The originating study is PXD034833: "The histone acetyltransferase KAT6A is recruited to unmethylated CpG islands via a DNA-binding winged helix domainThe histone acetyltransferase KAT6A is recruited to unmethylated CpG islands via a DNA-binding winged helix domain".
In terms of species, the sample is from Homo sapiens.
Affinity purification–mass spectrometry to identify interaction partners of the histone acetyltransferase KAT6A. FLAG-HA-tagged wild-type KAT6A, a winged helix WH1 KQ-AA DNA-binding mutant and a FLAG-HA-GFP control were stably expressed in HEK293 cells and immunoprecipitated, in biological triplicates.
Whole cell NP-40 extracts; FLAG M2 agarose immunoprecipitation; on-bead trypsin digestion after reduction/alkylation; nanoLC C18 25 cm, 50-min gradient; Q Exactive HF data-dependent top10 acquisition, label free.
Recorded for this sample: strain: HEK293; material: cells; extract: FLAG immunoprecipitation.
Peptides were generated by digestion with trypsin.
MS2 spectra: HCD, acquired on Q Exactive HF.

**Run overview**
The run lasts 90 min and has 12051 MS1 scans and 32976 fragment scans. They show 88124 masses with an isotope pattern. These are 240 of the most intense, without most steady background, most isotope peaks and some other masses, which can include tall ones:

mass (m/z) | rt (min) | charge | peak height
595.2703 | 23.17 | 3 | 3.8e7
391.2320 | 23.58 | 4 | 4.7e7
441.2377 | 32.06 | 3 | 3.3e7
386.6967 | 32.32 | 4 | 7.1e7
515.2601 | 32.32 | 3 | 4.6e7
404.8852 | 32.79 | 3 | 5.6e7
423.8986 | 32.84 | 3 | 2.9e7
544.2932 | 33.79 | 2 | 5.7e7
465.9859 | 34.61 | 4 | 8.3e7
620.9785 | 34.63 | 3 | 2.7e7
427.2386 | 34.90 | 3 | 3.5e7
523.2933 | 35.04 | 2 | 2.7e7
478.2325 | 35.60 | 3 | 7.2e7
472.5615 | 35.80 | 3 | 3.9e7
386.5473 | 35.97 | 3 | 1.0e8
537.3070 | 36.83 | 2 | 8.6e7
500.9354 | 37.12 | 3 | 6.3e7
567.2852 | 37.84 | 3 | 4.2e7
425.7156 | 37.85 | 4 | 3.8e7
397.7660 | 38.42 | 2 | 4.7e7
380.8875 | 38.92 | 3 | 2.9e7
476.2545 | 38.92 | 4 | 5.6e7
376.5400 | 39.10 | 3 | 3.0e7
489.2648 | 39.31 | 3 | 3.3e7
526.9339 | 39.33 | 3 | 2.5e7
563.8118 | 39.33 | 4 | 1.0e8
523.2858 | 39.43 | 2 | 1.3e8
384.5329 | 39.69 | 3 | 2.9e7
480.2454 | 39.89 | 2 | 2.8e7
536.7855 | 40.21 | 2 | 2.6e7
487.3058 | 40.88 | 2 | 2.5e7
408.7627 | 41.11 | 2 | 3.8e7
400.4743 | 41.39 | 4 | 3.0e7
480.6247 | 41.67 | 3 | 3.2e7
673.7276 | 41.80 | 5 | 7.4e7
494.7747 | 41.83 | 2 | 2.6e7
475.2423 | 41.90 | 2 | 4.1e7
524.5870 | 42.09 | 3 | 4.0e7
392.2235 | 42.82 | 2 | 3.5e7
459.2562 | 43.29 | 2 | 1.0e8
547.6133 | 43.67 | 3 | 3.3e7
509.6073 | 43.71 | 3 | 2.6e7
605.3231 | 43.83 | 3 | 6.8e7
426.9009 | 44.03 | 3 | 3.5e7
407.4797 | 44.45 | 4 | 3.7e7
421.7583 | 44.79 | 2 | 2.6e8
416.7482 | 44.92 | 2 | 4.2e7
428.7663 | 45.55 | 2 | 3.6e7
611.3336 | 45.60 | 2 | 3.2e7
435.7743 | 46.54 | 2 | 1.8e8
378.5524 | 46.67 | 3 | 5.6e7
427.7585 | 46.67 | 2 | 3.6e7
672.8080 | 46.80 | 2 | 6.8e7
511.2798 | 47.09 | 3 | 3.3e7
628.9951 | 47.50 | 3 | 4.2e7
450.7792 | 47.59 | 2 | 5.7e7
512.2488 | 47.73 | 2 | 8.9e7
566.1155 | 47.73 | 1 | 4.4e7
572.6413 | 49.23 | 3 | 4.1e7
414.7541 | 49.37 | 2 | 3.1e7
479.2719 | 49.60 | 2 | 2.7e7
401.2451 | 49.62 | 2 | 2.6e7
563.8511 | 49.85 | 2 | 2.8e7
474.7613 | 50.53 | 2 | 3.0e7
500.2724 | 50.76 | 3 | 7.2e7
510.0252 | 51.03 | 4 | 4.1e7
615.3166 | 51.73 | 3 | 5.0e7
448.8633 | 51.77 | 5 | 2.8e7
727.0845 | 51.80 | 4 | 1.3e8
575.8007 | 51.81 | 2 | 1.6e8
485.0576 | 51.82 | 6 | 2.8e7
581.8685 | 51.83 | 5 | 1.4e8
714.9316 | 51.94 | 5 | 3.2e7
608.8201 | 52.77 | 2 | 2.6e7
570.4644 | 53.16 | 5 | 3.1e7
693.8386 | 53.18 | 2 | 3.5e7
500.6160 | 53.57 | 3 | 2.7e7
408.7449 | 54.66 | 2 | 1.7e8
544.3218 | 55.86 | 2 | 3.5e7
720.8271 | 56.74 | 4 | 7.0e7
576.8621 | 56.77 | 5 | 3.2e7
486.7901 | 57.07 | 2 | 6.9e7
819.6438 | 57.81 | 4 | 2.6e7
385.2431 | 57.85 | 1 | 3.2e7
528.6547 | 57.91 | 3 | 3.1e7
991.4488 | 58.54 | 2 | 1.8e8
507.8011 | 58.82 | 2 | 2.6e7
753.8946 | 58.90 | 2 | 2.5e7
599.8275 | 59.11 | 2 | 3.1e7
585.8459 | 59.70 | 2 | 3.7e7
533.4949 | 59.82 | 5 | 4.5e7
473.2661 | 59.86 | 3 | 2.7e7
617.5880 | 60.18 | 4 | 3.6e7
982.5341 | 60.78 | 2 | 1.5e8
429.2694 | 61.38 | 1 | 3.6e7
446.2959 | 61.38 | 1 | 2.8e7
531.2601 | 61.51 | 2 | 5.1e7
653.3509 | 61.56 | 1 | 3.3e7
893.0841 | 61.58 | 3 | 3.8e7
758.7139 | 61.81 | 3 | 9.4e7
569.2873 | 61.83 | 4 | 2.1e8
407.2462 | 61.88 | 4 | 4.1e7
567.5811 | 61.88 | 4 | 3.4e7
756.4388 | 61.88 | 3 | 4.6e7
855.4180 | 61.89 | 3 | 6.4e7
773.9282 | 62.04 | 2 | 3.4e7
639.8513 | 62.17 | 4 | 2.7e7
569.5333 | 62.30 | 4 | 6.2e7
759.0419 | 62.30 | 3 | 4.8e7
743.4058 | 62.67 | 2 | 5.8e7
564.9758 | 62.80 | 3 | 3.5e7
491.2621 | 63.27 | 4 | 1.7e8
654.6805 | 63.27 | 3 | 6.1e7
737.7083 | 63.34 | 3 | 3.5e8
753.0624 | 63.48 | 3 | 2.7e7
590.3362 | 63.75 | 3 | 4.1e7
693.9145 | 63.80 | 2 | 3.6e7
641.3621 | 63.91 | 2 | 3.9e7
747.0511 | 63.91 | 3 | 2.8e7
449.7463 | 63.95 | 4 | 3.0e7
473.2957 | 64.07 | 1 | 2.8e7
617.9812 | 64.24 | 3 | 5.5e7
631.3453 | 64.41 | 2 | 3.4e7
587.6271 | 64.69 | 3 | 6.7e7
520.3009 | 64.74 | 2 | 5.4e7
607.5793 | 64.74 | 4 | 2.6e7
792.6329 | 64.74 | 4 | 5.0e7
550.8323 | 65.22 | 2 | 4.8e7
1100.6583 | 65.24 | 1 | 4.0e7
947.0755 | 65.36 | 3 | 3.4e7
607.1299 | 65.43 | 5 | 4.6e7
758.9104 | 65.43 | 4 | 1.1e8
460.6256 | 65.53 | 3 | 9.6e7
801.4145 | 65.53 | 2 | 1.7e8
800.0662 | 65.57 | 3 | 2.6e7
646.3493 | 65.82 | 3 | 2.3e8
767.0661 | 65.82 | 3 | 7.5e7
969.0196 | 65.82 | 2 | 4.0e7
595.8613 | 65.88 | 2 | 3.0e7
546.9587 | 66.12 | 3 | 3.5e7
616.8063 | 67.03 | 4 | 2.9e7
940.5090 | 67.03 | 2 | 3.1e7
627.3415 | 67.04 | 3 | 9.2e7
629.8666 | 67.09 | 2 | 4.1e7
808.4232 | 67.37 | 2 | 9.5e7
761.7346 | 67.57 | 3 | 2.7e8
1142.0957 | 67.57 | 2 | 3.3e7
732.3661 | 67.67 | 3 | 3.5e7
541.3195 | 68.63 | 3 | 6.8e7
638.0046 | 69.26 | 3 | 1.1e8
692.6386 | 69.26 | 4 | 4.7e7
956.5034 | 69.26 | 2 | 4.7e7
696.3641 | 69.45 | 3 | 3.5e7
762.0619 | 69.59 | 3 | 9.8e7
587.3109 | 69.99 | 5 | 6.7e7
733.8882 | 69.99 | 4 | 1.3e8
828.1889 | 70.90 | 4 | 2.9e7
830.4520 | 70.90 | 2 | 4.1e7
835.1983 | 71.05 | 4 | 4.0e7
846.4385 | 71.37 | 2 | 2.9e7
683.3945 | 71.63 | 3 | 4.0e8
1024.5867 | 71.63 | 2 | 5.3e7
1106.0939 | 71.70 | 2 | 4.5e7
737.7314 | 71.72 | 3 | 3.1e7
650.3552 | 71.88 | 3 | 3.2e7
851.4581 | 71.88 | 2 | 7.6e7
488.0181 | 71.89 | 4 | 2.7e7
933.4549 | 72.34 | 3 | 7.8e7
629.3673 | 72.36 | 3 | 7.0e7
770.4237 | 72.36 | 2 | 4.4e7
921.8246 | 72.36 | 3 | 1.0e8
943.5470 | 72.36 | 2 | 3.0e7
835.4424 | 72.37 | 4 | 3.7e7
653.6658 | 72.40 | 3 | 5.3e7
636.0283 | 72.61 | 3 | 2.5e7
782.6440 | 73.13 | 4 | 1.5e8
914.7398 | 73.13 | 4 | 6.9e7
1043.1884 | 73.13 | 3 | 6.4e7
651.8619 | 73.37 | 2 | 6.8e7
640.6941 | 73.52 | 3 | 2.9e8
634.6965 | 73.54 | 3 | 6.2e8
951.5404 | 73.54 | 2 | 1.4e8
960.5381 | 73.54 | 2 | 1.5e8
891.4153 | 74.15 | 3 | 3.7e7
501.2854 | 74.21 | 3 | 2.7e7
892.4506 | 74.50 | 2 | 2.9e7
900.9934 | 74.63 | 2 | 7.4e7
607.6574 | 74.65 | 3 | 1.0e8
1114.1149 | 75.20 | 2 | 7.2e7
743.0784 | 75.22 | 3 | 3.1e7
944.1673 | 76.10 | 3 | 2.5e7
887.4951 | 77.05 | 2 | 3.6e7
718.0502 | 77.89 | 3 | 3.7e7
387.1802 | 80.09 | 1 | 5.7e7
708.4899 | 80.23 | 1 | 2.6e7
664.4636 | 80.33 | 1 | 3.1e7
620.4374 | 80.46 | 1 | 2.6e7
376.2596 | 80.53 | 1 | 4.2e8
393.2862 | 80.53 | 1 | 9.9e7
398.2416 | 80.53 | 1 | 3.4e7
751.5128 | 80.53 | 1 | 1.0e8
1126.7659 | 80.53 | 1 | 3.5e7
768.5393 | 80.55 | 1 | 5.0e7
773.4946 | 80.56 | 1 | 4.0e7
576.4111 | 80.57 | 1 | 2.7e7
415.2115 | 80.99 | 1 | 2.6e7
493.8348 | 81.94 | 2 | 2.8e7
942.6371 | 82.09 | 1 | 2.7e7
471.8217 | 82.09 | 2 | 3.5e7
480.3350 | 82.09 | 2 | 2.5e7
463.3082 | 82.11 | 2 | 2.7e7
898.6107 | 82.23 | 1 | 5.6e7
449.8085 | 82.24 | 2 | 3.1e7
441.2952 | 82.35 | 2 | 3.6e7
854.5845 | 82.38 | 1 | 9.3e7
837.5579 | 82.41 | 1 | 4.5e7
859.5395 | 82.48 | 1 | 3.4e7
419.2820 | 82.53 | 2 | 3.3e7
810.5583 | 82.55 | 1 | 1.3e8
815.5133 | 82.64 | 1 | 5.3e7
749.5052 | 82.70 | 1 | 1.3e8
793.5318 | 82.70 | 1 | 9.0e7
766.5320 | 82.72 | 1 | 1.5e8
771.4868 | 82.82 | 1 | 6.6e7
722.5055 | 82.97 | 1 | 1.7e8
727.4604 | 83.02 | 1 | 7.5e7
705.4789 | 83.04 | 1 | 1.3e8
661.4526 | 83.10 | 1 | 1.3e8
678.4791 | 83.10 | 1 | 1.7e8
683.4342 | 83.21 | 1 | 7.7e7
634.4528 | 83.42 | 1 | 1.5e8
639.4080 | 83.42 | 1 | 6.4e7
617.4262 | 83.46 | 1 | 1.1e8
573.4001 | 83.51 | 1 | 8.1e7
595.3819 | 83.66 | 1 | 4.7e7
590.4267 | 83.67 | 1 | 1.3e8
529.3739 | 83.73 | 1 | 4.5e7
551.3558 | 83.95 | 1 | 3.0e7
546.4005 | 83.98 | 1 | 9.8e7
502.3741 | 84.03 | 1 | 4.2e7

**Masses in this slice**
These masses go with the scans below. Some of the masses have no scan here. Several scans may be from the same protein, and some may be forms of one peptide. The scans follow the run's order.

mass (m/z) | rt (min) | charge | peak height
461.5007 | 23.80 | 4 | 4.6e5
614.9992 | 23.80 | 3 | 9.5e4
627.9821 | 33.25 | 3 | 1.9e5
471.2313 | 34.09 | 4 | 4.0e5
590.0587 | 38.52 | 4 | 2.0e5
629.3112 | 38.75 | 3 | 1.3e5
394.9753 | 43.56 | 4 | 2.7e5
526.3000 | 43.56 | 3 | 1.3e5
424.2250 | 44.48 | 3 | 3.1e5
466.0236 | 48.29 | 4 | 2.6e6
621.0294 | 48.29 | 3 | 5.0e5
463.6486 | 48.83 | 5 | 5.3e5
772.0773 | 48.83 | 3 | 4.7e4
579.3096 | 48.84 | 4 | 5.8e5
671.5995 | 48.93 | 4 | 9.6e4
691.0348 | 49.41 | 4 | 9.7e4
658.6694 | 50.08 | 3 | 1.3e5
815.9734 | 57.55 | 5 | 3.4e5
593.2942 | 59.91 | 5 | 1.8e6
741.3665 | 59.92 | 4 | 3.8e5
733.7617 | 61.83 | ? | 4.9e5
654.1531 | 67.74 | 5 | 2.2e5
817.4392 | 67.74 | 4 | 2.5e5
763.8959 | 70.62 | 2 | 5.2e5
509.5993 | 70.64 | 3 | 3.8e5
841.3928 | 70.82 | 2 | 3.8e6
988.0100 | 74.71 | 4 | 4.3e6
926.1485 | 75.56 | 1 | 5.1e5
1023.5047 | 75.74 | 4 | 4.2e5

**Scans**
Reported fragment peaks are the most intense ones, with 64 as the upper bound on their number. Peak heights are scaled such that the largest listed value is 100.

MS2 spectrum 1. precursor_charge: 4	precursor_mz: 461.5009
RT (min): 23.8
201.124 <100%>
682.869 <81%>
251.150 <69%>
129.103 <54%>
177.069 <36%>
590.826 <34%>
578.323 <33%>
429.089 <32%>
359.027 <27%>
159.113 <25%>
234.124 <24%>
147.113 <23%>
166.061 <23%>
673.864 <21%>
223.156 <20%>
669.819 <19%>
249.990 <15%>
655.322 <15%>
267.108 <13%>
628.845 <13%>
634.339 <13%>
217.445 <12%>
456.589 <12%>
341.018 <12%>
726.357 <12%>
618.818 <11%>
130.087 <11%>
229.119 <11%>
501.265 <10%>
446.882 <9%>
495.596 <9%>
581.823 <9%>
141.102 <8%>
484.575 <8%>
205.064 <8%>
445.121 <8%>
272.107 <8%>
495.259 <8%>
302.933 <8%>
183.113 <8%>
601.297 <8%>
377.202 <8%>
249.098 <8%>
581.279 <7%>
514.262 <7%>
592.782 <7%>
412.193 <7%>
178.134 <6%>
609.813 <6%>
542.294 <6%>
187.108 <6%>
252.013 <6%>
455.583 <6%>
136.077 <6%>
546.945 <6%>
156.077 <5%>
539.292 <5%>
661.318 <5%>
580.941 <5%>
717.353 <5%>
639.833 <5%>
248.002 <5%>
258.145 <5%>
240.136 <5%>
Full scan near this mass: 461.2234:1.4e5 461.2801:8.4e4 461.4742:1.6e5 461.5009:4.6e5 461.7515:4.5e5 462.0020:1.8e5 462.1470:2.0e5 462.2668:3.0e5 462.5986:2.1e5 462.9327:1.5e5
Annotation:
147.11 → y1
542.29 → y8++
590.83 → y9++
634.34 → y10++
682.87 → y11++
455.58 → y11+++
501.27 → y12+++
229.12 → b2
240.14 → b4++
129.10 → y1-H2O
130.09 → y1-NH3
581.82 → y9-H2O++
673.86 → y11-H2O++
201.12 → a2
Peptide candidates:
  DLLHPSPEEEKRKHK (very strong)

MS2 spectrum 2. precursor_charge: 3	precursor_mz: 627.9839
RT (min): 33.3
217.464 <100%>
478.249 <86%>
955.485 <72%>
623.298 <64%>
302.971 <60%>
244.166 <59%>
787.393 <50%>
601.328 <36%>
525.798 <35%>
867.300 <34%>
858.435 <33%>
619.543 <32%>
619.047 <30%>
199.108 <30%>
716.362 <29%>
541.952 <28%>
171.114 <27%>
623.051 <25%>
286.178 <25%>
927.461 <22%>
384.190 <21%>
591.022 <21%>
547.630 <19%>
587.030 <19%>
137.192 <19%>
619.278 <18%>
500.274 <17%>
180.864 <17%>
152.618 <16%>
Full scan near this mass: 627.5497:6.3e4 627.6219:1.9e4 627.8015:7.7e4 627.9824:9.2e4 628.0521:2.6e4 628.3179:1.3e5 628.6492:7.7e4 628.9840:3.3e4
Annotation:
244.17 → y2
500.27 → y5
601.33 → y6
716.36 → y7
787.39 → y8
858.44 → y9
955.49 → y10
478.25 → y10++
199.11 → b2
384.19 → b4
927.46 → b10
171.11 → a2
Peptide candidates:
  TPNAGGKATEPAADTGAQPK (strong)

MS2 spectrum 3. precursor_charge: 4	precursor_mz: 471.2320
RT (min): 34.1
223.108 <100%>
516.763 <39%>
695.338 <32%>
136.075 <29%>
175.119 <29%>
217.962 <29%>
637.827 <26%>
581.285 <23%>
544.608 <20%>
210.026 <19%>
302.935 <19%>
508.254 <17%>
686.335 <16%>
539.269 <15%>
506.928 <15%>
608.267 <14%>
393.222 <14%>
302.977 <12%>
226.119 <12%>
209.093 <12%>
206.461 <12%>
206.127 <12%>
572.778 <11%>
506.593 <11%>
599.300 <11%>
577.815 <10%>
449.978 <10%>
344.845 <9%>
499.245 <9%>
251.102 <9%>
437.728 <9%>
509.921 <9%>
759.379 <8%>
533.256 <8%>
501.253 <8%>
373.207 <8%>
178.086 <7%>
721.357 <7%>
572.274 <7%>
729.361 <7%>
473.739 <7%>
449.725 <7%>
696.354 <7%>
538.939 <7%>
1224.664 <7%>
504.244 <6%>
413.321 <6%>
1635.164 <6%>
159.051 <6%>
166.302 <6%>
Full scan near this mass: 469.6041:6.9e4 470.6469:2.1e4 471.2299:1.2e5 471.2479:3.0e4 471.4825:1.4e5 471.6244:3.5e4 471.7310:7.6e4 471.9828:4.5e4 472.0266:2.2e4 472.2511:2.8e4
Annotation:
175.12 → y1
206.13 → y4+++
373.21 → y5++
437.73 → y6++
516.76 → y8++
344.85 → y8+++
581.29 → y9++
637.83 → y10++
695.34 → y11++
759.38 → y12++
506.59 → y12+++
544.61 → y13+++
251.10 → b2
608.27 → b5
721.36 → b6
508.25 → y8-NH3++
572.27 → y9-H2O++
686.34 → y11-H2O++
223.11 → a2
136.08 → immonium Y
506.93 → y12+++ iso1
Peptide candidates:
  SYNKDLESAEERRER (very strong)

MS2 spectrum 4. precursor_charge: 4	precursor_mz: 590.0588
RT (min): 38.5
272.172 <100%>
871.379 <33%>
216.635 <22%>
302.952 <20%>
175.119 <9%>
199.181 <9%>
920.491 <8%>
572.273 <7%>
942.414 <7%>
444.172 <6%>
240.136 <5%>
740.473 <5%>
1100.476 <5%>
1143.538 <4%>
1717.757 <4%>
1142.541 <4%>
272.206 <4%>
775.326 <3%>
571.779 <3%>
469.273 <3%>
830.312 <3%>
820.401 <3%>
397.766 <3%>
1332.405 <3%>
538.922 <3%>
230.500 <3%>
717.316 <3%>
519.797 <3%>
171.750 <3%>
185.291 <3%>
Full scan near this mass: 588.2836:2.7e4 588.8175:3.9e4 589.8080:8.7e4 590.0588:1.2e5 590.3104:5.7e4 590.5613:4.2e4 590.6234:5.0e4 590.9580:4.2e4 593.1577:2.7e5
Annotation:
175.12 → y1
272.17 → y2
1142.54 → y11
571.78 → y11++
740.47 → b7
199.18 → a2
240.14 → AAP internal
444.17 → PGSSD internal
572.27 → PGSSDK internal
1143.54 → y11 iso1
Peptide candidates:
  ILKTVNATGSSAAPGSSDKPSDPR isolated at M+1 (weak)

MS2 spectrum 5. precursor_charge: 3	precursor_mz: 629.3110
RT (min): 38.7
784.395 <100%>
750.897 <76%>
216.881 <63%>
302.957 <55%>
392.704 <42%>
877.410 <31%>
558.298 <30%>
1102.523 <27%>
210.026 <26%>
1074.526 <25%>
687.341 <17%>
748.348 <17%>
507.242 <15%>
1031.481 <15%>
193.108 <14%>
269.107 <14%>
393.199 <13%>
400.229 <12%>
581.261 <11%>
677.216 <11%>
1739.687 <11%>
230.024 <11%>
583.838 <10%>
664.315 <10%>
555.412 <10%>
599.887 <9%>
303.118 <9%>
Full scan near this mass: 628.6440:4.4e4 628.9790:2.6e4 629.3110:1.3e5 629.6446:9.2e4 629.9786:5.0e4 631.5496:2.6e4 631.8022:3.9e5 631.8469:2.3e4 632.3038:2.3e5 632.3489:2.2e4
Annotation:
400.23 → y4
558.30 → y6
687.34 → y7
784.40 → y8
392.70 → y8++
877.41 → b8
1031.48 → b10
1102.52 → b11
507.24 → b10-H2O++
1074.53 → a11
Peptide candidates:
  TYRENVGGPGAPEGTPAGR (strong)

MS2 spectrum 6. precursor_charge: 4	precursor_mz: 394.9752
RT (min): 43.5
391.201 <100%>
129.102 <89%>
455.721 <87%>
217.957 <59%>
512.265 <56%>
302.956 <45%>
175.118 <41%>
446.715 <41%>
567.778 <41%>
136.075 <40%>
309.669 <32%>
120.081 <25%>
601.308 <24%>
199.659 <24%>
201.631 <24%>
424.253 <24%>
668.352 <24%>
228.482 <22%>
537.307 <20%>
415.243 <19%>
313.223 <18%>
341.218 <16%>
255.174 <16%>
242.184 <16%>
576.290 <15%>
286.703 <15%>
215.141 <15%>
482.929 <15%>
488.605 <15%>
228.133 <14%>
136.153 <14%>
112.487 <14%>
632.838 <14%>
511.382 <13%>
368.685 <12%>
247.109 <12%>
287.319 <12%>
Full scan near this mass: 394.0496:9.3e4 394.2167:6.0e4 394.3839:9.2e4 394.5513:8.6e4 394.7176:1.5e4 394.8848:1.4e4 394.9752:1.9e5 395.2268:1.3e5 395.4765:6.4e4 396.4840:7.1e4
Annotation:
175.12 → y1
201.63 → y3++
309.67 → y5++
391.20 → y6++
455.72 → y7++
512.27 → y8++
576.29 → y9++
632.84 → y10++
668.35 → y11++
488.61 → y12+++
242.18 → b2
313.22 → b3
601.31 → y5-NH3
446.72 → y7-H2O++
567.78 → y9-NH3++
136.08 → immonium Y
Peptide candidates:
  IKAIQLEYSEARR (very strong)

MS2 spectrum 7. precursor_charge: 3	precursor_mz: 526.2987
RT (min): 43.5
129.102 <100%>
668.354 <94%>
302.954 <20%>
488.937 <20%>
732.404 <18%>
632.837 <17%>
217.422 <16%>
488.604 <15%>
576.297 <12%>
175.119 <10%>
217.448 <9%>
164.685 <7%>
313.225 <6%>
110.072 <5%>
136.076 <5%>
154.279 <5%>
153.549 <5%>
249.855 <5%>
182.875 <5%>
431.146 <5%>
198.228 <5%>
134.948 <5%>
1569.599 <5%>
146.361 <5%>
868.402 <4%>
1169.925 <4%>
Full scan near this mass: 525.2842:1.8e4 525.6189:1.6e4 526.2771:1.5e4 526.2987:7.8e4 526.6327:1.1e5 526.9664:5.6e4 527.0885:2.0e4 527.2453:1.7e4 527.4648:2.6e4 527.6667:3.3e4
The same neutral mass as scan 6, in a different charge state and at about the same time. The peaks in common include scan 6's b3, y1, y9++, y10++, y11++ and y12+++.
Annotation:
175.12 → y1
576.30 → y9++
632.84 → y10++
668.35 → y11++
732.40 → y12++
488.60 → y12+++
313.23 → b3
136.08 → immonium Y
488.94 → y12+++ iso1
Peptide candidates:
  IKAIQLEYSEARR (strong)

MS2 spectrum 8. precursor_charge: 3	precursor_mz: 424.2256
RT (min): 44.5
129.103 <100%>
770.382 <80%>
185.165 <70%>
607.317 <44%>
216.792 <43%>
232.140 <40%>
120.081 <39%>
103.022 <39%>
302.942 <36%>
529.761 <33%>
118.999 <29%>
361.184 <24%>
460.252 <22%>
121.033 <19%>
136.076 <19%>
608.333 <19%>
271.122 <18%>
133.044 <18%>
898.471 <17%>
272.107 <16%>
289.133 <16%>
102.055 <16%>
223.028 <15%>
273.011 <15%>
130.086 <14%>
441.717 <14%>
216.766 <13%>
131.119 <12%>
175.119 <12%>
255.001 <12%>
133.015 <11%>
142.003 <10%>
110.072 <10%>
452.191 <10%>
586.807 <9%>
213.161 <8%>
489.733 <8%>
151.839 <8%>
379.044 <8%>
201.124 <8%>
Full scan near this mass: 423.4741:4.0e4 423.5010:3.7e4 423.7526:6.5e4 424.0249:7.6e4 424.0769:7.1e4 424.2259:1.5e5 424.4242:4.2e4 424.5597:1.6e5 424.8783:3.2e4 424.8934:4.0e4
Annotation:
175.12 → y1
232.14 → y2
361.18 → y3
460.25 → y4
607.32 → y5
770.38 → y6
898.47 → y7
529.76 → y8++
213.16 → b2
185.17 → a2
289.13 → C(cam)K internal
102.06 → immonium E
120.08 → immonium F
133.04 → immonium C(cam)
136.08 → immonium Y
Peptide candidates:
  VIC(cam)KYFVEGR (very strong)

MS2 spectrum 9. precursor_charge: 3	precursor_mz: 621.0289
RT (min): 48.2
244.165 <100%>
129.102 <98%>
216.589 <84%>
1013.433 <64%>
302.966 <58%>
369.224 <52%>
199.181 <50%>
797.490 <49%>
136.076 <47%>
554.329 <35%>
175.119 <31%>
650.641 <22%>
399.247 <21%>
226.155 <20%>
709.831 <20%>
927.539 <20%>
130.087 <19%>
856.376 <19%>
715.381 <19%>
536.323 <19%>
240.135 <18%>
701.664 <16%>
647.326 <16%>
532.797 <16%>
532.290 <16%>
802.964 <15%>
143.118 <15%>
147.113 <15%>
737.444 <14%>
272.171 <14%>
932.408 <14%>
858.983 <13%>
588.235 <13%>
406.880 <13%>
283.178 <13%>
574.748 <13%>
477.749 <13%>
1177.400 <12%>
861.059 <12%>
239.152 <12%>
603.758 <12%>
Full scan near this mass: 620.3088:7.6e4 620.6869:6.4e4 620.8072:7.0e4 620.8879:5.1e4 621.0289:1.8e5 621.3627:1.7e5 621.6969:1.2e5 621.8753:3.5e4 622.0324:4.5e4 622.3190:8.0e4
Annotation:
147.11 → y1
244.17 → y2
797.49 → y8
399.25 → y8++
737.44 → y14++
802.96 → y15++
715.38 → b6
927.54 → b8
532.80 → b9++
129.10 → y1-H2O
130.09 → y1-NH3
226.16 → y2-H2O
239.15 → b2-H2O
240.14 → b2-NH3
283.18 → PGK internal
554.33 → PGKATV internal
Peptide candidates:
  KQMVIDVLHPGKATVPK (strong)

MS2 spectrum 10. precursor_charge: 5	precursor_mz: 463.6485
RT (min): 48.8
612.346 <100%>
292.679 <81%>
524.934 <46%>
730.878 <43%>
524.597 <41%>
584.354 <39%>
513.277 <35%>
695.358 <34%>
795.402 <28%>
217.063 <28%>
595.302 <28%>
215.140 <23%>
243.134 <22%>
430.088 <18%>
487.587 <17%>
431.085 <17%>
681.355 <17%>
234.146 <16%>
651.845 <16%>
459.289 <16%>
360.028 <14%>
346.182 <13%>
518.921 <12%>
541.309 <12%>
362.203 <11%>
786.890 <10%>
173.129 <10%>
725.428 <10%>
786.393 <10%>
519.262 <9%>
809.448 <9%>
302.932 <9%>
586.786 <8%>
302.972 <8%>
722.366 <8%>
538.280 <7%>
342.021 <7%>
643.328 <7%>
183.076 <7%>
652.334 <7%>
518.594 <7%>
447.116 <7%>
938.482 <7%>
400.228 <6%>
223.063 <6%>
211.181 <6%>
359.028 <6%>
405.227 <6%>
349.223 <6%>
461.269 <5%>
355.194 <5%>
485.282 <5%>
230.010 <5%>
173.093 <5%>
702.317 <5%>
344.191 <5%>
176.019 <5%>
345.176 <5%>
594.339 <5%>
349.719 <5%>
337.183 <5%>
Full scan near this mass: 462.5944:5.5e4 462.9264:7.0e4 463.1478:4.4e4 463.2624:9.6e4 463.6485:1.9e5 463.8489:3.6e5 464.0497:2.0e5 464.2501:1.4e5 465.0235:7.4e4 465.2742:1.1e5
Annotation:
234.15 → y2
362.20 → y3
461.27 → y4
681.36 → y6
809.45 → y7
405.23 → y7++
938.48 → y8
538.28 → y9++
595.30 → y10++
651.85 → y11++
695.36 → y12++
730.88 → y13++
487.59 → y13+++
795.40 → y14++
513.28 → b5
612.35 → b6
725.43 → b7
344.19 → y3-H2O
345.18 → y3-NH3
173.09 → y3-NH3++
586.79 → y10-NH3++
643.33 → y11-NH3++
722.37 → y13-NH3++
786.39 → y14-H2O++
786.89 → y14-NH3++
594.34 → b6-H2O
485.28 → a5
584.35 → a6
215.14 → IE-CO internal
243.13 → IE internal
Peptide candidates:
  AIRDGVIEASINHEKGYVQSK (very strong)

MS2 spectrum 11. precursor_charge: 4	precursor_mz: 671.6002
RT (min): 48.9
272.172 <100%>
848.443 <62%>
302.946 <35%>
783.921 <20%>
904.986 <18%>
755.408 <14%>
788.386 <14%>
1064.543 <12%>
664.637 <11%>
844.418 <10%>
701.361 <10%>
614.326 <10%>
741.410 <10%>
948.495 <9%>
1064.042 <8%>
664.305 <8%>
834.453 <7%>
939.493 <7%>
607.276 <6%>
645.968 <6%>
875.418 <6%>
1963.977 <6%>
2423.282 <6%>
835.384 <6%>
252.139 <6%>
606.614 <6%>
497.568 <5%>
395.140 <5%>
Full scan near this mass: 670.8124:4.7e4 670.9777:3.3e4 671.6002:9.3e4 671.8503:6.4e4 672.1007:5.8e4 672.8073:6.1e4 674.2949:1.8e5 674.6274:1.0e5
Annotation:
272.17 → y2
614.33 → y6
701.36 → y7
788.39 → y8
875.42 → y9
755.41 → b14++
783.92 → b15++
848.44 → b16++
904.99 → b17++
948.50 → b18++
1064.04 → b21++
939.49 → b18-H2O++
1064.54 → b21++ iso1
Peptide candidates:
  TLRQQTSSRPPASVGELSSSGLGDPR (strong)

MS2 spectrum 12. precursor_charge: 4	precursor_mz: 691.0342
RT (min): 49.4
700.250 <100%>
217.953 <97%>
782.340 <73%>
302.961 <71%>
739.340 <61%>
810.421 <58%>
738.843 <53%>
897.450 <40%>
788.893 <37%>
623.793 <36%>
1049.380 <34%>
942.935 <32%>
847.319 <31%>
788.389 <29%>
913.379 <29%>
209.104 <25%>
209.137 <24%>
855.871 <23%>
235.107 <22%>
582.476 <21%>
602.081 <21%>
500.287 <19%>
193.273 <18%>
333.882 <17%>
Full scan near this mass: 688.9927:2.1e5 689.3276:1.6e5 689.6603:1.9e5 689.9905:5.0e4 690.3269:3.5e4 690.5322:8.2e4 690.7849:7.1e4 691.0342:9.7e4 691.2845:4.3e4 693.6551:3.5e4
Annotation:
810.42 → y7
897.45 → y8
623.79 → y11++
782.34 → y14++
855.87 → y15++
913.38 → y16++
209.10 → b2
700.25 → b7
847.32 → b8
1049.38 → b10
235.11 → FS internal
Peptide candidates:
  HASSSDDFSDFSDDSDFSPSEKGHR isolated at M+2 (strong)

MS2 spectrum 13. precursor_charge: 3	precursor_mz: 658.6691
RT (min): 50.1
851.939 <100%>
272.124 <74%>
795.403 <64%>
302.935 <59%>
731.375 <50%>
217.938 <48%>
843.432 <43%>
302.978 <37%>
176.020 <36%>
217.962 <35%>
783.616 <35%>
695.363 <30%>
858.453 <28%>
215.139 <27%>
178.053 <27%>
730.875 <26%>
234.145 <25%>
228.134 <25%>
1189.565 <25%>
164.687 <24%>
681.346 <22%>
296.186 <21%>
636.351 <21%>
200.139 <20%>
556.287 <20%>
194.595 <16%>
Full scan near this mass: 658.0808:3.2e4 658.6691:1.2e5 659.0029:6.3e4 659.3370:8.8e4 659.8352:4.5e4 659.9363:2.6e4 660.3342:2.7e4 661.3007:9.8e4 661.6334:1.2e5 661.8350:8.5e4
Relative to scan 10, the neutral mass is about 340.22 Da lighter. Shared peaks include scan 10's y2, y6, y12++, y13++ and y14++. Moved by the same mass: that scan's b6 to 272.12 (b3 here).
Annotation:
234.15 → y2
681.35 → y6
695.36 → y12++
730.88 → y13++
795.40 → y14++
851.94 → y15++
272.12 → b3
843.43 → y15-NH3++
200.14 → IN-CO internal
228.13 → IN internal
Peptide candidates:
  DGVIEASINHEKGYVQSK (strong)

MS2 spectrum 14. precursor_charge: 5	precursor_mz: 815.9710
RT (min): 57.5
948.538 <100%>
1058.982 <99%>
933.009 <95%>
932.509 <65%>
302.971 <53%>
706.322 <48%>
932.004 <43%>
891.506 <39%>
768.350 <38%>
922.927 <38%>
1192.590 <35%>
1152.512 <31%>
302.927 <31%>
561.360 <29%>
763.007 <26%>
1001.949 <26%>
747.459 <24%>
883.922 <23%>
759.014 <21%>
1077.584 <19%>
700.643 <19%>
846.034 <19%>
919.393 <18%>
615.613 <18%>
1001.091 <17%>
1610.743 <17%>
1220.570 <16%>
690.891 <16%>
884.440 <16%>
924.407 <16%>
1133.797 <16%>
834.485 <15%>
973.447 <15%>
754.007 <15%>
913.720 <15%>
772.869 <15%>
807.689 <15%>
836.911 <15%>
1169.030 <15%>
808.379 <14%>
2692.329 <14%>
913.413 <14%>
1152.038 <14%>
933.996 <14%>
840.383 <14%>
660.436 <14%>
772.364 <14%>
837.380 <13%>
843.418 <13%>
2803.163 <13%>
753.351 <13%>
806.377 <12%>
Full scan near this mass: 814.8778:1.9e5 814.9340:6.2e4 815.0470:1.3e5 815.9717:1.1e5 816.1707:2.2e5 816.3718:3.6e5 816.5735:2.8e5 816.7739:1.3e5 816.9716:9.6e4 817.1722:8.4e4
Annotation:
561.36 → y5
660.44 → y6
747.46 → y7
834.49 → y8
891.51 → y9
948.54 → y10
1077.58 → y11
1192.59 → y12
1610.74 → y16
772.36 → b13++
836.91 → b14++
922.93 → b16++
615.61 → b16+++
973.45 → b17++
1001.95 → b18++
1058.98 → b19++
706.32 → b19+++
1152.04 → b20++
768.35 → b20+++
753.35 → y15-H2O++
772.87 → b13++ iso1
Peptide candidates:
  RLAESSKQDRENEEGDTGNWYSSDEDEGGSSVTSILK (strong)

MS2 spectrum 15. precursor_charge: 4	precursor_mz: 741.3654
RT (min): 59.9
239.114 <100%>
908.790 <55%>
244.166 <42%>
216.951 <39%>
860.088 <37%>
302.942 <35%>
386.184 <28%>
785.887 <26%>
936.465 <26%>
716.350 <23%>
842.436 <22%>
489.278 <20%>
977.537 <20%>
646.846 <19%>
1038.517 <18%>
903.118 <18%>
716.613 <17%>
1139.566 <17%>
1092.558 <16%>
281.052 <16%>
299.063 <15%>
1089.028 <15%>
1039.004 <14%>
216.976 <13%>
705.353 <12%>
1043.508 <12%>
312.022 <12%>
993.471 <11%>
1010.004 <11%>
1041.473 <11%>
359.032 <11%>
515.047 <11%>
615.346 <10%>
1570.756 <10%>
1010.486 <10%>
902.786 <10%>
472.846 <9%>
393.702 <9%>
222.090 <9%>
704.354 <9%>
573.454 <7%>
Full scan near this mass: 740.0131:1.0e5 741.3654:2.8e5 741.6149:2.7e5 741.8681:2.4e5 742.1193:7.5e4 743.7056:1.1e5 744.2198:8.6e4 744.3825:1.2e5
Annotation:
244.17 → y2
615.35 → y5
977.54 → y8
489.28 → y8++
1092.56 → y9
646.85 → y11++
704.35 → y12++
1570.76 → y13
785.89 → y13++
842.44 → y14++
936.47 → y16++
1010.00 → y17++
1038.52 → y18++
1089.03 → y19++
1139.57 → y20++
908.79 → y25+++
239.11 → b2
386.18 → b3
393.70 → b8++
993.47 → b19++
Peptide candidates:
  THFGGGKTTGFGMIYDSLDYAKKNEPK (very strong)

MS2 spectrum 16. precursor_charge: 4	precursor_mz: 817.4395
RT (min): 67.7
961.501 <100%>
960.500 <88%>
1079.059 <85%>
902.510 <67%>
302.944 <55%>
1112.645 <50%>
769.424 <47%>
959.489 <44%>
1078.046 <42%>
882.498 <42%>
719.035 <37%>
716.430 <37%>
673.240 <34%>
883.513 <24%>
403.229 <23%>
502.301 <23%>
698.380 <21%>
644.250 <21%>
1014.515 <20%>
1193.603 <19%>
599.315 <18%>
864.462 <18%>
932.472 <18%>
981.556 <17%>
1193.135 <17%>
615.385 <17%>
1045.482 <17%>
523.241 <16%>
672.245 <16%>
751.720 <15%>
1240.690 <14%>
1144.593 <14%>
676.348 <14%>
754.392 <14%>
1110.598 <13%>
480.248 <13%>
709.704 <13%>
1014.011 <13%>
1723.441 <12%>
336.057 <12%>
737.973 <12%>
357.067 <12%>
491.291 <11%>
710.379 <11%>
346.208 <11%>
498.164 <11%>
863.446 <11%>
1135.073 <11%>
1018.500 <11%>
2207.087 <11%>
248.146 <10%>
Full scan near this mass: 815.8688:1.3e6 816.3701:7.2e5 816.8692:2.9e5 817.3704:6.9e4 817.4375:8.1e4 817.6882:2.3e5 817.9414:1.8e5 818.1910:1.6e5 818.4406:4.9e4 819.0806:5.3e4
Annotation:
346.21 → y4
403.23 → y5
502.30 → y6
615.39 → y7
716.43 → y8
902.51 → y9
1112.65 → y11
1240.69 → y12
1079.06 → y19++
1193.14 → y21++
599.32 → b6
698.38 → b7
769.42 → b8
882.50 → b9
981.56 → b10
491.29 → b10++
1110.60 → b11
932.47 → b17++
1014.01 → b18++
676.35 → b18+++
1078.05 → b19++
719.04 → b19+++
1135.07 → y20-NH3++
1014.52 → b18++ iso1
Peptide candidates:
  KVGAENVAIVEPSERHFYQPIWTLVGAGAK (very strong)

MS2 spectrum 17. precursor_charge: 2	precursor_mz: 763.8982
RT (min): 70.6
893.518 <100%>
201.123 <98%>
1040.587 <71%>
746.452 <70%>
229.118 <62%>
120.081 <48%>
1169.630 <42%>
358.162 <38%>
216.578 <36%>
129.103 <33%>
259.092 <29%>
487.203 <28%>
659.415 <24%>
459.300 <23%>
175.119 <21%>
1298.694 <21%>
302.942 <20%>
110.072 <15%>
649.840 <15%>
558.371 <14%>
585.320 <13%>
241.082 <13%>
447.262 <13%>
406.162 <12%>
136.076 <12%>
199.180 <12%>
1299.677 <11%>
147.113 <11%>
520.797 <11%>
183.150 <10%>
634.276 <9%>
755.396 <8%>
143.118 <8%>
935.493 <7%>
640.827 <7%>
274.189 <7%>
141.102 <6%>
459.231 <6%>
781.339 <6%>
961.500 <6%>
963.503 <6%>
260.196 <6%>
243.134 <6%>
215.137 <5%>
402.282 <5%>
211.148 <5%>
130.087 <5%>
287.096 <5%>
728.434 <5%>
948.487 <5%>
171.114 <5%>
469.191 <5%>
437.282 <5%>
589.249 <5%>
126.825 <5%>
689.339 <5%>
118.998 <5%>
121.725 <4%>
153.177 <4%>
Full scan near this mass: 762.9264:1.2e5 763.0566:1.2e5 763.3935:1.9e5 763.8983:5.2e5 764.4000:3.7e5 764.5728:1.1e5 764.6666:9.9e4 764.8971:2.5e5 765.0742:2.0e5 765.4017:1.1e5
Annotation:
175.12 → y1
274.19 → y2
402.28 → y3
459.30 → y4
558.37 → y5
659.42 → y6
746.45 → y7
893.52 → y8
447.26 → y8++
1040.59 → y9
520.80 → y9++
1169.63 → y10
585.32 → y10++
649.84 → y11++
229.12 → b2
358.16 → b3
487.20 → b4
634.28 → b5
781.34 → b6
728.43 → y7-H2O
640.83 → y11-H2O++
469.19 → b4-H2O
201.12 → a2
215.14 → LE-CO internal
241.08 → EE-H2O internal
243.13 → LE internal
259.09 → EE internal
406.16 → EEF internal
120.08 → immonium F
Peptide candidates:
  DLEEFFSTVGKVR (very strong)

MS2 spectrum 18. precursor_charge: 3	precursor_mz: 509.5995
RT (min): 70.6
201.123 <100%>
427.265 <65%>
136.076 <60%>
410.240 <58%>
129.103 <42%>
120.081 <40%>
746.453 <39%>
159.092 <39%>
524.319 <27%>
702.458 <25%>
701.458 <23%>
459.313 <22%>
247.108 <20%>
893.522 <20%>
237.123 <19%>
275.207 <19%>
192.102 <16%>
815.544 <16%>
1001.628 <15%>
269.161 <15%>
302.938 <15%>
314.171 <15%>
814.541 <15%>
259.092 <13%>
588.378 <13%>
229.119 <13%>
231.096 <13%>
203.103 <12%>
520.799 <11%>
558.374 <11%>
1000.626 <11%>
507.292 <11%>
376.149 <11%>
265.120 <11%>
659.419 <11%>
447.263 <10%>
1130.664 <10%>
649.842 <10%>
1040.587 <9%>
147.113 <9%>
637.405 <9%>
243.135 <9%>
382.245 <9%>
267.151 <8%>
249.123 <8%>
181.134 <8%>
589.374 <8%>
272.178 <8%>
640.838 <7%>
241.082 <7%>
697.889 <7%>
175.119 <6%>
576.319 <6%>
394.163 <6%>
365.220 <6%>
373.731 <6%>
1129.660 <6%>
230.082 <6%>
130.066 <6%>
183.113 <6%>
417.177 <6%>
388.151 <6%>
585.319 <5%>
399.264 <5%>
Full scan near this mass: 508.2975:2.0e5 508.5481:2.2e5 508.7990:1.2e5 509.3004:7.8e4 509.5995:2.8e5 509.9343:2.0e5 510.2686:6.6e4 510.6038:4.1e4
Same neutral mass as scan 17, in a different charge state and at about the same time. Shared peaks include that scan's y6, y7, y8, y8++, y9, y9++, y10++ and y11++.
Annotation:
175.12 → y1
558.37 → y5
659.42 → y6
746.45 → y7
373.73 → y7++
893.52 → y8
447.26 → y8++
1040.59 → y9
520.80 → y9++
585.32 → y10++
649.84 → y11++
229.12 → b2
365.22 → y7-NH3++
576.32 → y10-H2O++
640.84 → y11-H2O++
201.12 → a2
120.08 → immonium F
Peptide candidates:
  DLEEFFSTVGKVR (very strong)

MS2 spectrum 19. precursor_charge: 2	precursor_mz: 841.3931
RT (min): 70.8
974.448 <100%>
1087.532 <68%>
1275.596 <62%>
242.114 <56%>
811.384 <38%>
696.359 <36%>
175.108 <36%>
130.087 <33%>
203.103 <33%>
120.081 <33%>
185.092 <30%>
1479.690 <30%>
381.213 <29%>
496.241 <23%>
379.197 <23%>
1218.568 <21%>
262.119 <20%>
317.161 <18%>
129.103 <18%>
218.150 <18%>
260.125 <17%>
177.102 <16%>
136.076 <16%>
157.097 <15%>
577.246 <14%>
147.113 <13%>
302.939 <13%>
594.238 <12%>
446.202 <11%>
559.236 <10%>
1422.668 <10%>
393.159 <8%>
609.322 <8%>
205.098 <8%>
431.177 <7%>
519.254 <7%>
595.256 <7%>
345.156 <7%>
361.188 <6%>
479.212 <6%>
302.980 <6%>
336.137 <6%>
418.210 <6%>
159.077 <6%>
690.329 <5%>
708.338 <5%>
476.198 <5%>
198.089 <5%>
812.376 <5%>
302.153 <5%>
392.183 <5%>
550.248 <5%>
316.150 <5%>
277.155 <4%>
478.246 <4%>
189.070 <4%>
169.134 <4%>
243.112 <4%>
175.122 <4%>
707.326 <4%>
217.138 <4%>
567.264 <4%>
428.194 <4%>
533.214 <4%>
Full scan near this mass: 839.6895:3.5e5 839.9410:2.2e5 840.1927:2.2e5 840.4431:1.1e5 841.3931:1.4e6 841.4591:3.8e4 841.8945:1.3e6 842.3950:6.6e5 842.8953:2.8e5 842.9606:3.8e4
Annotation:
147.11 → y1
218.15 → y2
381.21 → y3
496.24 → y4
609.32 → y5
696.36 → y6
811.38 → y7
974.45 → y8
1087.53 → y9
1218.57 → y10
1275.60 → y11
1422.67 → y12
1479.69 → y13
203.10 → b2
260.13 → b3
595.26 → b6
708.34 → b7
129.10 → y1-H2O
130.09 → y1-NH3
479.21 → y4-NH3
185.09 → b2-H2O
242.11 → b3-H2O
446.20 → b5-H2O
577.25 → b6-H2O
690.33 → b7-H2O
175.11 → a2
567.26 → a6
159.08 → TG internal
177.10 → GF-CO internal
189.07 → GM internal
205.10 → GF internal
262.12 → GFG internal
277.16 → IY internal
302.15 → GMI internal
316.15 → DSL internal
336.14 → FGM internal
392.18 → IYD internal
393.16 → GFGM internal
431.18 → DSLD internal
120.08 → immonium F
136.08 → immonium Y
Peptide candidates:
  TTGFGMIYDSLDYAK (very strong)

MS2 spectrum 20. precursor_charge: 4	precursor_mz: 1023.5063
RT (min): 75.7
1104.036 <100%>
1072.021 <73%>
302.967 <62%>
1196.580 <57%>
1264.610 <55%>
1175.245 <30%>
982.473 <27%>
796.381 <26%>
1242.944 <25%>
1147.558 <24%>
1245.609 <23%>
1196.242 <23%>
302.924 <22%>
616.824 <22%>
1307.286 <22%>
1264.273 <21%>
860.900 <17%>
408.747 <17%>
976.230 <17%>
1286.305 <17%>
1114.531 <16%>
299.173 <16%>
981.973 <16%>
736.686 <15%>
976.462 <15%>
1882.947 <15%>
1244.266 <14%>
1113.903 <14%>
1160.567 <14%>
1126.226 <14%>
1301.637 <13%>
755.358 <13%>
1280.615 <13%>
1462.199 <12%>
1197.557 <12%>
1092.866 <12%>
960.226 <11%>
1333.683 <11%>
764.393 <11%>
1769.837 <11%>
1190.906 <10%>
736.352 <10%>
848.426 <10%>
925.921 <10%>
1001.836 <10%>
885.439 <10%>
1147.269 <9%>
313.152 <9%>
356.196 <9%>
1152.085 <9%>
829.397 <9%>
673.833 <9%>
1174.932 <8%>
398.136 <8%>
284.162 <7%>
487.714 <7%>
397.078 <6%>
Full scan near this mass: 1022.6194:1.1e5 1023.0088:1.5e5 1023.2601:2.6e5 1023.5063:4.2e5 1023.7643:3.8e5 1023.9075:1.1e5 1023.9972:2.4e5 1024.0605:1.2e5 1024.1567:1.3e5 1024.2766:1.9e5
Annotation:
408.75 → y6++
616.82 → y10++
796.38 → y13++
860.90 → y14++
981.97 → y16++
1104.04 → y18++
736.35 → y18+++
1160.57 → y19++
1196.24 → y30+++
1264.27 → y32+++
299.17 → b3
356.20 → b4
755.36 → b14++
1769.84 → b16
885.44 → b16++
1882.95 → b17
1072.02 → y18-CH4SO++
736.69 → y18+++ iso1
982.47 → y16++ iso1
1196.58 → y30+++ iso1
1264.61 → y32+++ iso1
Peptide candidates:
  AVQGFFTSNNATRDFLLPFLEEPM(ox)DTEADLQFRPR isolated at M+2 (strong)

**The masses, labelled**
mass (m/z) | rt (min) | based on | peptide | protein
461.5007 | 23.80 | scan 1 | DLLHPSPEEEKRKHK | RPS27
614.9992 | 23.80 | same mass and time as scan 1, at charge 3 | DLLHPSPEEEKRKHK | RPS27
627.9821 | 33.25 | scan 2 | TPNAGGKATEPAADTGAQPK | ZC3H4
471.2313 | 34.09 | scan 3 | SYNKDLESAEERRER | PSMD3
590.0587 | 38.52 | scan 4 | ILKTVNATGSSAAPGSSDKPSDPR isolated at M+1 (uncertain) | ZC3H4, if the peptide is right
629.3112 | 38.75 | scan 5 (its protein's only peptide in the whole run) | TYRENVGGPGAPEGTPAGR | BICRA (rests on one peptide)
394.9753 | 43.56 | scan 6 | IKAIQLEYSEARR | PSMD3
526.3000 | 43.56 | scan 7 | IKAIQLEYSEARR | PSMD3
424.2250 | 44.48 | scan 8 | VIC(cam)KYFVEGR | ZC3H4
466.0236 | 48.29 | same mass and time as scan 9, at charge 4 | KQMVIDVLHPGKATVPK | RPS24
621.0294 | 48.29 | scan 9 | KQMVIDVLHPGKATVPK | RPS24
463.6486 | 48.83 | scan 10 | AIRDGVIEASINHEKGYVQSK | PSMD3
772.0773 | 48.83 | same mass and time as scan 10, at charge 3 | AIRDGVIEASINHEKGYVQSK | PSMD3
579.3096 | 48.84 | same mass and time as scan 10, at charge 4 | AIRDGVIEASINHEKGYVQSK | PSMD3
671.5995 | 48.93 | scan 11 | TLRQQTSSRPPASVGELSSSGLGDPR | ZC3H4
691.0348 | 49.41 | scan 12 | HASSSDDFSDFSDDSDFSPSEKGHR isolated at M+2 | ZC3H4
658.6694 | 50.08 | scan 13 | DGVIEASINHEKGYVQSK | PSMD3
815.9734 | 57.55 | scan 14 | RLAESSKQDRENEEGDTGNWYSSDEDEGGSSVTSILK | ZC3H4
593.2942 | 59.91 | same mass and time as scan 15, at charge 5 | THFGGGKTTGFGMIYDSLDYAKKNEPK | RPS24
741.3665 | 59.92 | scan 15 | THFGGGKTTGFGMIYDSLDYAKKNEPK | RPS24
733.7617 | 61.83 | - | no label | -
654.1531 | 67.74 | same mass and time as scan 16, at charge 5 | KVGAENVAIVEPSERHFYQPIWTLVGAGAK | SQOR
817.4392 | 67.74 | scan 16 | KVGAENVAIVEPSERHFYQPIWTLVGAGAK | SQOR
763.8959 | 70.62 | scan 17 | DLEEFFSTVGKVR | RBM39
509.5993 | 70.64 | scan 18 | DLEEFFSTVGKVR | RBM39
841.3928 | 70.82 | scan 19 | TTGFGMIYDSLDYAK | RPS24
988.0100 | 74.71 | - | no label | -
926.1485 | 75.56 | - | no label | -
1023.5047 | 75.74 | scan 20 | AVQGFFTSNNATRDFLLPFLEEPM(ox)DTEADLQFRPR isolated at M+2 | PSMD3

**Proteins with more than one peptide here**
- Scans 2, 8, 11, 12 and 14: 5 peptides of Zinc finger CCCH domain-containing protein 4 (ZC3H4, Q9UPT8). These scans cover residues 129-153, 394-403, 786-848 and 1153-1172 of its 1303 residues. Scan 4 may belong here too.
- Scans 3, 6, 7, 10, 13 and 20: 5 peptides of 26S proteasome non-ATPase regulatory subunit 3 (PSMD3, O43242). These scans cover residues 116-150, 295-307, 441-461 and 500-514 of its 534 residues.
- Scans 9, 15 and 19: 3 peptides of Small ribosomal subunit protein eS24 (RPS24, P62847). These scans cover residues 21-37 and 62-88 of its 133 residues.